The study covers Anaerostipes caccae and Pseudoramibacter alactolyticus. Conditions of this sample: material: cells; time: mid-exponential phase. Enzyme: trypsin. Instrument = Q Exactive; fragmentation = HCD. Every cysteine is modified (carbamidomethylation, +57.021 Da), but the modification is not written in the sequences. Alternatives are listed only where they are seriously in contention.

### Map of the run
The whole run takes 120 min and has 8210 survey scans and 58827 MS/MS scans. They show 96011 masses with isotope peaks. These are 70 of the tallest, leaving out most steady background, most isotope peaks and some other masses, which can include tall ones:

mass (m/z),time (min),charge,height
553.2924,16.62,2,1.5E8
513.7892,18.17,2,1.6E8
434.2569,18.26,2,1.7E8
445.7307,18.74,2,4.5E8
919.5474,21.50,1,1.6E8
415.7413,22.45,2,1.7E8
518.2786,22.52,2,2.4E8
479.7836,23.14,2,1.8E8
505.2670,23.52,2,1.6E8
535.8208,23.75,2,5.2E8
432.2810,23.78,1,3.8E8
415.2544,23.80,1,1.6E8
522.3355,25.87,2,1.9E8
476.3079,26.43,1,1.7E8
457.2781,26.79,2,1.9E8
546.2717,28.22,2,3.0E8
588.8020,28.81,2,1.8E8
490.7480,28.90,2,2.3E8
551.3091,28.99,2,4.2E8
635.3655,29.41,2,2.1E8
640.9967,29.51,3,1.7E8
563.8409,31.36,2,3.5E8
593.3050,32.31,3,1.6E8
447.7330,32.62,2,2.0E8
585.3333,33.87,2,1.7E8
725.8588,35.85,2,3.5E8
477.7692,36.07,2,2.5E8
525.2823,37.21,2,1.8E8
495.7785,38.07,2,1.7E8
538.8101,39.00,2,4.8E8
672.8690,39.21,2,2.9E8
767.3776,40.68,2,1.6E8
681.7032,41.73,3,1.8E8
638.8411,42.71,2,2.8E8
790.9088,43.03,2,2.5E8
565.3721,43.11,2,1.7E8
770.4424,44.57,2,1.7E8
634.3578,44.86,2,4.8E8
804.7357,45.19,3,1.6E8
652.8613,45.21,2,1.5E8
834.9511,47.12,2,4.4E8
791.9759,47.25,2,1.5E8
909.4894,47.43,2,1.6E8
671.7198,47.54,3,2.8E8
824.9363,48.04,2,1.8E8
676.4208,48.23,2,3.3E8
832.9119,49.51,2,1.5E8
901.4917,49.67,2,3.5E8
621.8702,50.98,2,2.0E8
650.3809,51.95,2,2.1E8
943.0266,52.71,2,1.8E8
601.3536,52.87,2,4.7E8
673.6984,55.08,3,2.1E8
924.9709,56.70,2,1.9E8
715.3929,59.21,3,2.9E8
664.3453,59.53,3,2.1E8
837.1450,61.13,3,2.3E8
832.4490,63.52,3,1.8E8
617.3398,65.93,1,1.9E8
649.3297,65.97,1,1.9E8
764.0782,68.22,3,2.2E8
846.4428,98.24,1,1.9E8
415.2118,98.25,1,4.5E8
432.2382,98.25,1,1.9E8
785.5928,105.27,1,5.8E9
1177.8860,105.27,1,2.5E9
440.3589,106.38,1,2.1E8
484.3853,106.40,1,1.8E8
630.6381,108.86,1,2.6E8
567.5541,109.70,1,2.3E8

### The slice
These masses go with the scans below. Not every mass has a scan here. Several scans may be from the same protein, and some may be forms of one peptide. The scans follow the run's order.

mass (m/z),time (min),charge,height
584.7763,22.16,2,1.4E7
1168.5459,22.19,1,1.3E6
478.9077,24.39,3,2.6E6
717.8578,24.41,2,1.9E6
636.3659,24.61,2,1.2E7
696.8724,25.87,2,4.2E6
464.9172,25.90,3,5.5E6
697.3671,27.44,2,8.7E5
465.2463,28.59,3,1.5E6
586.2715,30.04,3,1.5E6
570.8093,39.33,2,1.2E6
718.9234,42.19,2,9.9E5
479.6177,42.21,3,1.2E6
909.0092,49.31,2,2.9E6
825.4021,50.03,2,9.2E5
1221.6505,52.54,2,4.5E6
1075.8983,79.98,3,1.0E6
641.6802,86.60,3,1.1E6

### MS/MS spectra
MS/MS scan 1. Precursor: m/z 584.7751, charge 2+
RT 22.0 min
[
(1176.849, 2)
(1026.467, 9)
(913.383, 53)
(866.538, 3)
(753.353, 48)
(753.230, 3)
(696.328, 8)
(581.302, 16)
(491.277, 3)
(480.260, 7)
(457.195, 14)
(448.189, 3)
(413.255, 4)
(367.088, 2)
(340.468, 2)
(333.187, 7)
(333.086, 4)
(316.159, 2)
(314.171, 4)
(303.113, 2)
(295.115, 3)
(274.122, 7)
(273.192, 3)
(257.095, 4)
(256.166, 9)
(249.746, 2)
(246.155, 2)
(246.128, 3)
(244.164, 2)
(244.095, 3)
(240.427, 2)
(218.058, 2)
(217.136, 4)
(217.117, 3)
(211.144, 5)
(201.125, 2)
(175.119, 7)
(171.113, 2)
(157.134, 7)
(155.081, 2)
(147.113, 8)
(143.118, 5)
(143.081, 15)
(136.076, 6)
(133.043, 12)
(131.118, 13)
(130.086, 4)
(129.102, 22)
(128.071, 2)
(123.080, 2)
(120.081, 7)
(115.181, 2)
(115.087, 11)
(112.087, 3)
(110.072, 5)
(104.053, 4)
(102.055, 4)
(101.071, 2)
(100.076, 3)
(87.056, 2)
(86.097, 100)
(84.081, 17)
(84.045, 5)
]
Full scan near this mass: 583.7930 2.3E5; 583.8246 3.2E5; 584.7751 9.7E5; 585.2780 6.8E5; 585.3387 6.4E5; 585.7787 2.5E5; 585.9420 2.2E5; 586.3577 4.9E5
Annotation: 175.119 y1 +R; 246.155 y2 +A; 333.187 y3 +S; 480.260 y4 +F; 581.302 y5 +T; 696.328 y6 +D; 753.353 y7 +G; 913.383 y8 +C; 457.195 y8^2+; 1026.467 y9 +L; 143.081 b2 +AA; 256.166 b3 +L; 316.159 y3-NH3; 448.189 y8-H2O^2+; 115.087 a2; 218.058 int. CG; 246.128 int. LC-CO; 274.122 int. LC; 333.086 int. CGD; 86.097 immonium L/I; 112.087 immonium R-NH3; 120.081 immonium F; 133.043 immonium C(cam)
Assignment: AALCGDTFSAR (99%)

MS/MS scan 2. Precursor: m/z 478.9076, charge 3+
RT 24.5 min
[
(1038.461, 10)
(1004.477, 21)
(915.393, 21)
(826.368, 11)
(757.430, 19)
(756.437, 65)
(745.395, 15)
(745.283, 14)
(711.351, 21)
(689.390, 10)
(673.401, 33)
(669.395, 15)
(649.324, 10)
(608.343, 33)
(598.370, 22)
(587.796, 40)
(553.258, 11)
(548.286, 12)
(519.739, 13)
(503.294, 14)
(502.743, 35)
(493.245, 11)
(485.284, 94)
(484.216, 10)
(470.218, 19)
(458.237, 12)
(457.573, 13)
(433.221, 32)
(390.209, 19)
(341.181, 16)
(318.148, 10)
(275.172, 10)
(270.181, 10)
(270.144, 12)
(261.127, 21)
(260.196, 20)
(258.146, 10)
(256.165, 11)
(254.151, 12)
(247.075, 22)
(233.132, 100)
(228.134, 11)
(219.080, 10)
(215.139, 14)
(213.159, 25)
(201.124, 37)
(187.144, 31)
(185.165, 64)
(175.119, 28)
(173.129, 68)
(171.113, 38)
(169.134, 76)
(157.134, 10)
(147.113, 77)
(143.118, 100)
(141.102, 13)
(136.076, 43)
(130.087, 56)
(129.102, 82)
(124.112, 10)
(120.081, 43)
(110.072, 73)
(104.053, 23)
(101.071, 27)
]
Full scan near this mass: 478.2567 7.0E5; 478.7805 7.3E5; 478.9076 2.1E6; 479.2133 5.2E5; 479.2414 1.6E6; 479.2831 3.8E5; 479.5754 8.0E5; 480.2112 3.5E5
Annotation: 147.113 y1 +K; 260.196 y2 +L; 608.343 y6; 745.395 y7 +H; 1004.477 y10 +GSD; 502.743 y10^2+; 587.796 y12^2+ +GI; 261.127 b2 +M[Oxidation]I; 318.148 b3 +G; 129.102 y1-H2O; 130.087 y1-NH3; 254.151 b3-CH4SO; 233.132 a2; 457.573 precursor-CH4SO^3+; 228.134 int. GIG; 258.146 int. IGS; 104.053 immonium M; 110.072 immonium H; 136.076 immonium Y
Assignment: M[Oxidation]IGIGSDHGGYALK (99%)

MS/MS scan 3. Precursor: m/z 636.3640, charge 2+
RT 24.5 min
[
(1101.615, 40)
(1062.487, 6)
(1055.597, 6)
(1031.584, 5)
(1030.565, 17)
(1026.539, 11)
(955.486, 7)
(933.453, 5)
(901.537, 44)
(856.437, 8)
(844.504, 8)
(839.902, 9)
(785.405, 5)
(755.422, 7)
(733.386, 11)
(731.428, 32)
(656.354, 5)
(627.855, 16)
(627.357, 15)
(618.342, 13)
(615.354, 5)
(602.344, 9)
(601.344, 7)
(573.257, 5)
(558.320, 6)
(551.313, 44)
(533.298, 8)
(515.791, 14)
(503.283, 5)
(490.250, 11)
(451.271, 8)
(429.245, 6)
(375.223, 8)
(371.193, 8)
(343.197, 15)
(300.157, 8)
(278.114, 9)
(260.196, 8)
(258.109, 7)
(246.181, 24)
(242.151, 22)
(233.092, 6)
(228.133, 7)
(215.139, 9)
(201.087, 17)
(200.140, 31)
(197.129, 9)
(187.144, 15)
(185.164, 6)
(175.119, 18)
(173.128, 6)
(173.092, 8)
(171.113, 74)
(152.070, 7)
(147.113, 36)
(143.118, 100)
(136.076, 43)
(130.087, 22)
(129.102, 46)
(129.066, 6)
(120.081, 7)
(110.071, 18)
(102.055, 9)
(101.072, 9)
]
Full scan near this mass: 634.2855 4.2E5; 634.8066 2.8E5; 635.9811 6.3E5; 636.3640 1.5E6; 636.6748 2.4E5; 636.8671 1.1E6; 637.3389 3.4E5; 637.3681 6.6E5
Annotation: 147.113 y1 +K; 246.181 y2 +V; 375.223 y3 +E; 490.250 y4 +D; 618.342 y5 +K; 731.428 y6 +L; 844.504 y7 +I; 901.537 y8 +G; 451.271 y8^2+; 1030.565 y9 +E; 515.791 y9^2+; 1101.615 y10 +A; 551.313 y10^2+; 171.113 b2 +AV; 242.151 b3 +A; 371.193 b4 +E; 1026.539 b10; 129.102 y1-H2O; 130.087 y1-NH3; 143.118 a2; 343.197 a4; 627.357 precursor-H2O^2+; 627.855 precursor-NH3^2+; 173.092 int. AE-CO; 201.087 int. AE; 258.109 int. AEG; 300.157 int. VAE; 102.055 immonium E
Assignment: AVAEGILKDEVK (99%)

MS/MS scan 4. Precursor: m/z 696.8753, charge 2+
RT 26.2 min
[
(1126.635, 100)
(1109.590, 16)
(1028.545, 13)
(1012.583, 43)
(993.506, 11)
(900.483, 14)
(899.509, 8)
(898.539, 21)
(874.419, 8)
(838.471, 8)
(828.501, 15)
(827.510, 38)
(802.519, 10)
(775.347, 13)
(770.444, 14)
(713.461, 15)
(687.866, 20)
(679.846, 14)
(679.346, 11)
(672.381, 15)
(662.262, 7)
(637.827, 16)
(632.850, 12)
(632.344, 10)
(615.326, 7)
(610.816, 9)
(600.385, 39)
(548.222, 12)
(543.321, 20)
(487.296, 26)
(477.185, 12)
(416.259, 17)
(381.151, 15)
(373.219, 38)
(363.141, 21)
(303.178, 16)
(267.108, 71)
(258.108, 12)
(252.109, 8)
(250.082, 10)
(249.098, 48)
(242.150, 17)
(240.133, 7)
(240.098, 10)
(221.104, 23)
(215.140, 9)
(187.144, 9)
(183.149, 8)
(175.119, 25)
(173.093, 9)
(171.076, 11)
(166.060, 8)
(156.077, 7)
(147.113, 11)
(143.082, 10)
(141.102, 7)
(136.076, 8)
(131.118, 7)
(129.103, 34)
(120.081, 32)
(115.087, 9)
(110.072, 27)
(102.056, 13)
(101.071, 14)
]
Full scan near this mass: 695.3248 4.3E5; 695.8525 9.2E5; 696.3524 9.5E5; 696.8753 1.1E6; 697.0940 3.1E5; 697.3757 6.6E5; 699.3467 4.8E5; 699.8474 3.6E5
Annotation: 175.119 y1 +R; 303.178 y3 +GA; 416.259 y4 +L; 487.296 y5 +A; 600.385 y6 +L; 713.461 y7 +I; 827.510 y8 +N; 898.539 y9 +A; 1012.583 y10 +N; 1126.635 y11 +N; 632.344 y12^2+ +H; 267.108 b2 +EH; 381.151 b3 +N; 1109.590 y11-NH3; 249.098 b2-H2O; 363.141 b3-H2O; 477.185 b4-H2O; 548.222 b5-H2O; 662.262 b6-H2O; 775.347 b7-H2O; 102.056 a1; 687.866 precursor-H2O^2+; 242.150 int. ALG; 252.109 int. HN; 110.072 immonium H; 632.850 y12^2+ isotope
Assignment: EHNNANILALGAR (99%)

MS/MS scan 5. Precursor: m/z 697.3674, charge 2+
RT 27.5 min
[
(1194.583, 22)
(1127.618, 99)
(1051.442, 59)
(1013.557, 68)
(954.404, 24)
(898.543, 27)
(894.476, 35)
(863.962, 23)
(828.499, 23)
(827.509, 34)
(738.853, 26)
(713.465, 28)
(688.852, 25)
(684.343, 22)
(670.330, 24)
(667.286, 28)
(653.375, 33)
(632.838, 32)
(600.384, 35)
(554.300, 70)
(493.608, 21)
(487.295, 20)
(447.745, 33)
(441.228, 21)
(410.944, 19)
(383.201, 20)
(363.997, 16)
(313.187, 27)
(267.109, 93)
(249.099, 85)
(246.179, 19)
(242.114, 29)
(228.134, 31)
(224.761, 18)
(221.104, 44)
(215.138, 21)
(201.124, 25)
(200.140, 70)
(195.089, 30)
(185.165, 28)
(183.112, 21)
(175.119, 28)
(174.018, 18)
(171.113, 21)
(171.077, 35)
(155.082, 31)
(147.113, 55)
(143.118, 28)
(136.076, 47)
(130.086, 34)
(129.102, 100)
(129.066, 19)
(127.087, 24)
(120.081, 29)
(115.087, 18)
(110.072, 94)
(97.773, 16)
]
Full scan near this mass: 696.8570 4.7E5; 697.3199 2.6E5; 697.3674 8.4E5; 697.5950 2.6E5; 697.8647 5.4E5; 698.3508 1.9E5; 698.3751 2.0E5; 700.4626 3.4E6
Compared with scan 4, the neutral mass is about 0.98 Da heavier. The peaks in common include scan 4's b2, y1, y5, y6, y7, y8 and y9. Shifted by that mass, divided by the ion's charge: scan 4's y10 to 1013.557, y11 to 1127.618, y12^2+ to 632.838.
Annotation: 175.119 y1 +R; 487.295 y5; 600.384 y6 +L; 713.465 y7 +I; 827.509 y8 +N; 898.543 y9 +A; 1013.557 y10 +N[Deamidated]; 1127.618 y11 +N; 632.838 y12^2+ +H; 267.109 b2 +EH; 249.099 b2-H2O; 688.852 precursor-NH3^2+; 313.187 int. ALGA; 110.072 immonium H
Assignment: EHNN[Deamidated]ANILALGAR (90%); or EHN[Deamidated]NANILALGAR (5%)
Too few site-determining ions to place the modification firmly.

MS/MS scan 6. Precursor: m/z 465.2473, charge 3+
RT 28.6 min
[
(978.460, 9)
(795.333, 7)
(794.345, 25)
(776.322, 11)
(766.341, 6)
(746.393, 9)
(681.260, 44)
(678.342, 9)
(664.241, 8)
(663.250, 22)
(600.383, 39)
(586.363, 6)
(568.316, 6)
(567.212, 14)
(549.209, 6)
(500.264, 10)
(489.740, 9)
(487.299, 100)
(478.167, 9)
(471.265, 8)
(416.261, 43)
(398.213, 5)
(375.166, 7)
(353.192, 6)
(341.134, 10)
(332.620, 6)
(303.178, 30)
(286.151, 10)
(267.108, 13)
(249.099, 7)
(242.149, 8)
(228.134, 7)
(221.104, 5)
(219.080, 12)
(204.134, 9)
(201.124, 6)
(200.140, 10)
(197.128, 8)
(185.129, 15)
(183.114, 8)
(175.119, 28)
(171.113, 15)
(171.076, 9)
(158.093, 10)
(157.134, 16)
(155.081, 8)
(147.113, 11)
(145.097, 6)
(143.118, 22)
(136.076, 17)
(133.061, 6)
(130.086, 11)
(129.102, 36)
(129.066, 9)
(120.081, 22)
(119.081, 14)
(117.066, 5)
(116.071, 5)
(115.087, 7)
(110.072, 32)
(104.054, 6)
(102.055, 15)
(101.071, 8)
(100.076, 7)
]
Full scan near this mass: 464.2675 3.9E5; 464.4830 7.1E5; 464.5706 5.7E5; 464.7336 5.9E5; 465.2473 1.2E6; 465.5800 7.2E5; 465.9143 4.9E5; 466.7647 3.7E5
Same neutral mass as scan 5, in a different charge state. Shared peaks include that scan's b2, y1, y5 and y6.
Annotation: 175.119 y1 +R; 303.178 y3 +GA; 416.261 y4 +L; 487.299 y5 +A; 600.383 y6 +L; 267.108 b2 +EH; 567.212 b5 +NN[Deamidated]A; 681.260 b6 +N; 341.134 b6^2+; 794.345 b7 +I; 978.460 b9 +LA; 489.740 b9^2+; 158.093 y1-NH3; 286.151 y3-NH3; 249.099 b2-H2O; 478.167 b4-H2O; 549.209 b5-H2O; 663.250 b6-H2O; 332.620 b6-NH3^2+; 102.055 a1; 101.071 int. GA-CO; 129.066 int. GA; 143.118 int. LG-CO; 157.134 int. LA-CO; 171.113 int. LG; 185.129 int. LA; 200.140 int. NI-CO; 228.134 int. NI; 242.149 int. ALG; 110.072 immonium H
Assignment: EHNN[Deamidated]ANILALGAR (55%); or EHN[Deamidated]NANILALGAR (40%)
Too few site-determining ions to place the modification firmly.

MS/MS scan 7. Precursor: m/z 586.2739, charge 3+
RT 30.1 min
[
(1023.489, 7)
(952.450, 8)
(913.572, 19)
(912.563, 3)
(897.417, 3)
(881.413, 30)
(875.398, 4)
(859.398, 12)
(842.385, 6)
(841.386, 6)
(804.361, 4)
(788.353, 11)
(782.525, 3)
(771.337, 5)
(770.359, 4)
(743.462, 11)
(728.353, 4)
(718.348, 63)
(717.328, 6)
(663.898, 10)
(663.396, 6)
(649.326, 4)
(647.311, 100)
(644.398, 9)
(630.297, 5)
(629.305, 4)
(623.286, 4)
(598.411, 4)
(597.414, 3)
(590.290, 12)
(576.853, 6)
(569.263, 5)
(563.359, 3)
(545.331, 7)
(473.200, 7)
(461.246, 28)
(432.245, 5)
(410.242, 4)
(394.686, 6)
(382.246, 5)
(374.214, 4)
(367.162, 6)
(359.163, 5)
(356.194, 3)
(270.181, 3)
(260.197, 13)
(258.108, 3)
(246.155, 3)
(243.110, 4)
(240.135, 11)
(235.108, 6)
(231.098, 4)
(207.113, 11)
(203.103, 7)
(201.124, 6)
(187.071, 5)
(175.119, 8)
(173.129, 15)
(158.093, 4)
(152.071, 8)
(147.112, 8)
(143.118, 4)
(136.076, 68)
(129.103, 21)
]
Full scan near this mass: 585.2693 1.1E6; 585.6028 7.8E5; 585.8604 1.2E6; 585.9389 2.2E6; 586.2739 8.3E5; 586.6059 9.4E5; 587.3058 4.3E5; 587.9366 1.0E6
Annotation: none
Assignment: unassigned

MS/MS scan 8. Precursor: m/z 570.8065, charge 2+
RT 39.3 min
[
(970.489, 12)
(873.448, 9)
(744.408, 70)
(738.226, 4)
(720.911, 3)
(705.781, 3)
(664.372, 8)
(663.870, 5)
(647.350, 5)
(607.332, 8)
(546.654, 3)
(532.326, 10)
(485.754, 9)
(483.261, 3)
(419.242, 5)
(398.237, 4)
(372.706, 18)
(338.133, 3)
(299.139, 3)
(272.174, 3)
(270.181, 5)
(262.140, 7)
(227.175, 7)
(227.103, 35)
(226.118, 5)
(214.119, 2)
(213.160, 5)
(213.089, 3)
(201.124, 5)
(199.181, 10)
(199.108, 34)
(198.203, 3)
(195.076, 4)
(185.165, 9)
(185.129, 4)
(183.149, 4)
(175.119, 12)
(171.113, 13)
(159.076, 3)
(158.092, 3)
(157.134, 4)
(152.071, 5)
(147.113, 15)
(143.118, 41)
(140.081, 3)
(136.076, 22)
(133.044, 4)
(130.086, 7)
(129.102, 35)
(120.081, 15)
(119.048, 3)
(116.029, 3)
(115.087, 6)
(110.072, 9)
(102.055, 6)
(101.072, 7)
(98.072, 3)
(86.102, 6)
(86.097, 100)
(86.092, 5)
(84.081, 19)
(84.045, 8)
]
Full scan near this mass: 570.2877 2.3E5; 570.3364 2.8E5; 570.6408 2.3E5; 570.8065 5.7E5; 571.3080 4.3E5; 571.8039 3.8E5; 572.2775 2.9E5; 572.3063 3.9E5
Annotation: 175.119 y1 +R; 419.242 y3 +MI; 532.326 y4 +L; 647.350 y5 +D; 744.408 y6 +P; 372.706 y6^2+; 873.448 y7 +E; 970.489 y8 +P; 485.754 y8^2+; 171.113 b2 +GI; 158.092 y1-NH3; 143.118 a2; 199.108 int. PE-CO; 213.089 int. PD; 227.103 int. PE; 84.045 immonium E-H2O; 86.097 immonium L/I; 102.055 immonium E
Assignment: GIPEPDLMIR (99%)

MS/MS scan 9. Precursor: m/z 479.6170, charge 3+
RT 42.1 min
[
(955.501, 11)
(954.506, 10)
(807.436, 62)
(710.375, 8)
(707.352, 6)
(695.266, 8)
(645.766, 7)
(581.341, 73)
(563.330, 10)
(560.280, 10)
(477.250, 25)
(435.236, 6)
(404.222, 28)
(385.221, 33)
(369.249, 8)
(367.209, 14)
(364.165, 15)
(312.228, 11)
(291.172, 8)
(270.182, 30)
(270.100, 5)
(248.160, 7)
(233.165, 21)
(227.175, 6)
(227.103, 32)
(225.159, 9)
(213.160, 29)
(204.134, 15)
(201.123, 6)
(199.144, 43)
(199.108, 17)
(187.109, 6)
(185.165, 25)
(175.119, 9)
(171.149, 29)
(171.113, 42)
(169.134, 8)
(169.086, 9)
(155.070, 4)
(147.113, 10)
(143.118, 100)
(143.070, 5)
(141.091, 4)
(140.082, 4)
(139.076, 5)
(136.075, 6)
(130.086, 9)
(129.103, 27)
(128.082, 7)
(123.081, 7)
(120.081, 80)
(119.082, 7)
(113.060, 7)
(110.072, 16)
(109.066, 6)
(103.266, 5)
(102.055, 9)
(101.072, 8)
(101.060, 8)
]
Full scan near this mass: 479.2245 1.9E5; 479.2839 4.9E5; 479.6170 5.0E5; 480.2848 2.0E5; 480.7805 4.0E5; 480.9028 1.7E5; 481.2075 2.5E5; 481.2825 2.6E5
Annotation: 147.113 y1 +K; 248.160 y2 +T; 385.221 y3 +H; 581.341 y5 +PV; 291.172 y5^2+; 807.436 y7 +PE; 404.222 y7^2+; 954.506 y8 +F; 171.113 b2 +GL; 270.182 b3 +V; 369.249 b4 +V; 129.103 y1-H2O; 130.086 y1-NH3; 367.209 y3-H2O; 563.330 y5-H2O; 143.118 a2; 171.149 int. VV-CO; 185.165 int. LV-CO; 199.108 int. PE-CO; 199.144 int. VV; 213.160 int. LV; 227.103 int. PE; 312.228 int. LVV; 435.236 int. PVHT; 560.280 int. PEPVH; 102.055 immonium E; 110.072 immonium H; 120.081 immonium F; 955.501 y8 isotope
Assignment: GLVVLFPEPVHTK as its M+1 isotope (99%)

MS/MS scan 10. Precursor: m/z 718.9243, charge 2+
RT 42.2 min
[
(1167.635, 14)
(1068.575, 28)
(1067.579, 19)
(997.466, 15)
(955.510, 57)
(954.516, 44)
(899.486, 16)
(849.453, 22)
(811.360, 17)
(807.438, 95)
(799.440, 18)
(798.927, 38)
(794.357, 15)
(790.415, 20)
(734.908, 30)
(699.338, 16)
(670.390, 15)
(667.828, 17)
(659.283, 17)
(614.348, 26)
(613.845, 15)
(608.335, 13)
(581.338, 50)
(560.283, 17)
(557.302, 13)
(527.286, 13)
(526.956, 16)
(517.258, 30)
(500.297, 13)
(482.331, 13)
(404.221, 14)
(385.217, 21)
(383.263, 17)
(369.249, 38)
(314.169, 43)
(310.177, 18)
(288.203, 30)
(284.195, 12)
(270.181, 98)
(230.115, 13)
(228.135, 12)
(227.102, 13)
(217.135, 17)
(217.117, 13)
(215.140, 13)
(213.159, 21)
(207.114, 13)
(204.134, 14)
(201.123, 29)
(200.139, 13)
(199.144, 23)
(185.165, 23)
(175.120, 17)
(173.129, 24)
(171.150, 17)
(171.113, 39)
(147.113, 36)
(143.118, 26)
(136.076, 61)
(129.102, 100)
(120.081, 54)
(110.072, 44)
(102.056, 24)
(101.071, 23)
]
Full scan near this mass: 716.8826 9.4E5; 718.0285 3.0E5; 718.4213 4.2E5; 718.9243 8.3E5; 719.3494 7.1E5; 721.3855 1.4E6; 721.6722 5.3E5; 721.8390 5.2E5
Annotation: 147.113 y1 +K; 385.217 y3 +HT; 581.338 y5 +PV; 807.438 y7 +PE; 404.221 y7^2+; 1067.579 y9 +LF; 171.113 b2 +GL; 270.181 b3 +V; 369.249 b4 +V; 482.331 b5 +L; 129.102 y1-H2O; 790.415 y7-NH3; 143.118 a2; 560.283 int. PEPVH; 102.056 immonium E; 110.072 immonium H; 120.081 immonium F; 1068.575 y9 isotope
Assignment: GLVVLFPEPVHTK as its M+1 isotope (99%)

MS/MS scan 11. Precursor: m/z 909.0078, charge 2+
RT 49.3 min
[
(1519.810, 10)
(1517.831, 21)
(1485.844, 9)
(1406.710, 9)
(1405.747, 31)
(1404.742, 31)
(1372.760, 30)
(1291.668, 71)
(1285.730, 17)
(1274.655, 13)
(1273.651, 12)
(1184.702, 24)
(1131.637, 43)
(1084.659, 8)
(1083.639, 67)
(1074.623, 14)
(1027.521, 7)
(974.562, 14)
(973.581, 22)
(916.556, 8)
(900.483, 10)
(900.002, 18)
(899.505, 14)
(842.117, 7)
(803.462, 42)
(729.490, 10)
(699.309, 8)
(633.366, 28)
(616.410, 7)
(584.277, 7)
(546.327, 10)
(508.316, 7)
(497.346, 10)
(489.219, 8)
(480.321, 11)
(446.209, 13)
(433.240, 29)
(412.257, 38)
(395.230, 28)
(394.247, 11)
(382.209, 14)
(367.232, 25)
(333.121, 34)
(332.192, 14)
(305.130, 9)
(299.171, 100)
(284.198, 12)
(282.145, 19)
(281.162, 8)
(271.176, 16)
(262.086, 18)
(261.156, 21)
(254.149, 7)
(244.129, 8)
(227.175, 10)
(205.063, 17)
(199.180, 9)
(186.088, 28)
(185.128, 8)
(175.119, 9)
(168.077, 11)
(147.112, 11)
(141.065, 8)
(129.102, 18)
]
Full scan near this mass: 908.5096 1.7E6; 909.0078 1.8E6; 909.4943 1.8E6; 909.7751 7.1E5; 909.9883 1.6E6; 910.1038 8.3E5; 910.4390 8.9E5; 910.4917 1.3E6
Annotation: 147.112 y1 +K; 261.156 y2 +N; 332.192 y3 +A; 433.240 y4 +T; 546.327 y5 +I; 633.366 y6 +S; 803.462 y8 +GI; 916.556 y9 +I; 973.581 y10 +G; 1074.623 y11 +T; 1131.637 y12 +G; 1291.668 y13 +C; 1404.742 y14 +I; 1517.831 y15 +L; 186.088 b2 +QG; 299.171 b3 +I; 412.257 b4 +L; 129.102 y1-H2O; 244.129 y2-NH3; 1273.651 y13-H2O; 1274.655 y13-NH3; 168.077 b2-H2O; 281.162 b3-H2O; 282.145 b3-NH3; 394.247 b4-H2O; 395.230 b4-NH3; 508.316 b5-NH3; 271.176 a3; 899.505 precursor-H2O^2+; 900.002 precursor-NH3^2+; 199.180 int. IL-CO; 227.175 int. IL; 284.198 int. GIL; 1405.747 y14 isotope
Assignment: QGILICGTGIGISITANK as its M+1 isotope (99%)

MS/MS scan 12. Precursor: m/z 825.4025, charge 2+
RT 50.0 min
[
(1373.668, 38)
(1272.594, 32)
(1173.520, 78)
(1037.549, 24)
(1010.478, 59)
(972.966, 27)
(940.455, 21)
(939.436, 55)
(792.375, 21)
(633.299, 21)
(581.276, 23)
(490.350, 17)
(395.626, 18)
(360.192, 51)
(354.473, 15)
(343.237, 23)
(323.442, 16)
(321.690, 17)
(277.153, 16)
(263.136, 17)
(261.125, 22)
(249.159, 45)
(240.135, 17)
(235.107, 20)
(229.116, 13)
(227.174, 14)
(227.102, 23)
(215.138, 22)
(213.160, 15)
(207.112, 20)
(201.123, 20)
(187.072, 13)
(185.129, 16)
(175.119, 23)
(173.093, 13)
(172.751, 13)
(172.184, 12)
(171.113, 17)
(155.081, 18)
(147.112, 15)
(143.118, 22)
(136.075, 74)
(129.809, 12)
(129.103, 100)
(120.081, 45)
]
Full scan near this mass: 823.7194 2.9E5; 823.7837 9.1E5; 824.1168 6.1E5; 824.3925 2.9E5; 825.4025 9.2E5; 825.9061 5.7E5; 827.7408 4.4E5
Annotation: 175.119 y1 +R; 792.375 y6; 939.436 y7 +F; 1010.478 y8 +A; 1173.520 y9 +Y; 1272.594 y10 +V; 1373.668 y11 +T; 277.153 b2 +YL; 360.192 b3-H2O; 249.159 a2; 201.123 int. TV; 207.112 int. YA-CO; 215.138 int. LT; 235.107 int. YA; 120.081 immonium F; 136.075 immonium Y
Assignment: YLTVYAFSTENWR (99%)

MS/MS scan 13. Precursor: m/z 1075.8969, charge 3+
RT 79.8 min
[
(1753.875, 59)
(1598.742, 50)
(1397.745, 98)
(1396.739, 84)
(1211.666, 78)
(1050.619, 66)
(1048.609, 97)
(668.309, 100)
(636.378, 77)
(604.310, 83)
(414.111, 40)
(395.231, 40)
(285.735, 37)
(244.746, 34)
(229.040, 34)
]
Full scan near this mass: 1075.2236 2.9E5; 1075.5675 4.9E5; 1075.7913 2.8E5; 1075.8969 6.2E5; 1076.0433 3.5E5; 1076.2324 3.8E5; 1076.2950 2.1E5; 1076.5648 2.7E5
Annotation: 395.231 y3 +TFK; 636.378 y5 +LQ; 1048.609 y9; 1211.666 y10 +Y; 1396.739 y12 +GQ; 1397.745 y12 isotope
Assignment: KTSVINFNNPDAAVENLGQYGELLLQTFK as its M+2 isotope (50%); or something unlisted (50%)

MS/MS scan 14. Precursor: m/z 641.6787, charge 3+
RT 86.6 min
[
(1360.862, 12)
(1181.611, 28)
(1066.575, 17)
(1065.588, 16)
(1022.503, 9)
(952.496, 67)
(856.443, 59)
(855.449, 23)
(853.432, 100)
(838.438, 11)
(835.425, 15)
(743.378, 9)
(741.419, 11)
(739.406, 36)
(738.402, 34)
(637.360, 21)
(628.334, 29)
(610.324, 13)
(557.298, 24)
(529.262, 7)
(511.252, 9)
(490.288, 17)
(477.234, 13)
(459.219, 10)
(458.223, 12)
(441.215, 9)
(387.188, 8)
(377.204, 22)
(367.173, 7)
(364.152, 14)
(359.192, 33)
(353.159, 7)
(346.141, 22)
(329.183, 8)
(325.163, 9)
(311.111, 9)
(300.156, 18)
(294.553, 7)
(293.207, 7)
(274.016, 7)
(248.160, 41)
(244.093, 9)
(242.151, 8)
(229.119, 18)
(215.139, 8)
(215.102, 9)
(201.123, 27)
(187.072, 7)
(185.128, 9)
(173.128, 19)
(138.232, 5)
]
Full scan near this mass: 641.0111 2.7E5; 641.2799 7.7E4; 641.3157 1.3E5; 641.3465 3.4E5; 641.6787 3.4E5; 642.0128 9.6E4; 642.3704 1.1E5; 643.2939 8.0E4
Annotation: 248.160 y2 +TK; 377.204 y3 +E; 490.288 y4 +L; 637.360 y5 +F; 738.402 y6 +T; 853.432 y7 +D; 952.496 y8 +V; 1065.588 y9 +I; 739.406 y13^2+; 201.123 b2 +VT; 387.188 b4 +GE; 557.298 b6 +GL; 628.334 b7 +A; 741.419 b8 +L; 856.443 b9 +D; 359.192 y3-H2O; 835.425 y7-H2O; 610.324 b7-H2O; 838.438 b9-H2O; 173.128 a2; 185.128 int. LA; 187.072 int. GE; 215.102 int. VD; 229.119 int. LD; 242.151 int. GLA; 244.093 int. GEG; 300.156 int. EGL; 346.141 int. DTF-H2O; 364.152 int. DTF; 477.234 int. DTFL
Assignment: VTGEGLALDIVDTFLETK as its M+2 isotope (99%)

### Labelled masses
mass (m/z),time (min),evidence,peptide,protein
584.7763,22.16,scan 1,AALCGDTFSAR,rpiB
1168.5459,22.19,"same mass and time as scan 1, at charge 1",AALCGDTFSAR,rpiB
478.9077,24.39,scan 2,M[Oxidation]IGIGSDHGGYALK,rpiB
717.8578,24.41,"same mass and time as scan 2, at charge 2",M[Oxidation]IGIGSDHGGYALK,rpiB
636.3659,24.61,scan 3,AVAEGILKDEVK,rpiB
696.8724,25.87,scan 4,EHNNANILALGAR,rpiB
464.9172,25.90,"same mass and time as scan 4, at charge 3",EHNNANILALGAR,rpiB
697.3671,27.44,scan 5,EHNN[Deamidated]ANILALGAR (site uncertain),rpiB
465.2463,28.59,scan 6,EHNN[Deamidated]ANILALGAR (site uncertain),rpiB
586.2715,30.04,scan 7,unknown,-
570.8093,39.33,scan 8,GIPEPDLMIR,uppS
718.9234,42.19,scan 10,GLVVLFPEPVHTK as its M+1 isotope,rpiB
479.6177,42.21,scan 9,GLVVLFPEPVHTK as its M+1 isotope,rpiB
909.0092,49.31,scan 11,QGILICGTGIGISITANK as its M+1 isotope,rpiB
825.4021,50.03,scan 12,YLTVYAFSTENWR,uppS
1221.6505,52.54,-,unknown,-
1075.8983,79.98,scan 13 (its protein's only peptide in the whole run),KTSVINFNNPDAAVENLGQYGELLLQTFK as its M+2 isotope (uncertain),"Barstar (Barnase inhibitor) (E6MI19), if the peptide is right (rests on one peptide)"
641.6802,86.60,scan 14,VTGEGLALDIVDTFLETK as its M+2 isotope,rpiB

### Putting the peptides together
- Scans 1, 2, 3, 4, 5, 6, 9, 10, 11 and 14: 7 peptides of Ribose-5-phosphate isomerase B (rpiB, B0MFN5, Anaerostipes caccae). These scans cover residues 20-32, 132-145, 178-207, 213-223 and 227-257 of its 273 residues.
- Scans 8 and 12: 2 peptides of Isoprenyl transferase (uppS, B0MD59, Anaerostipes caccae). These scans cover residues 53-65 and 174-183 of its 235 residues.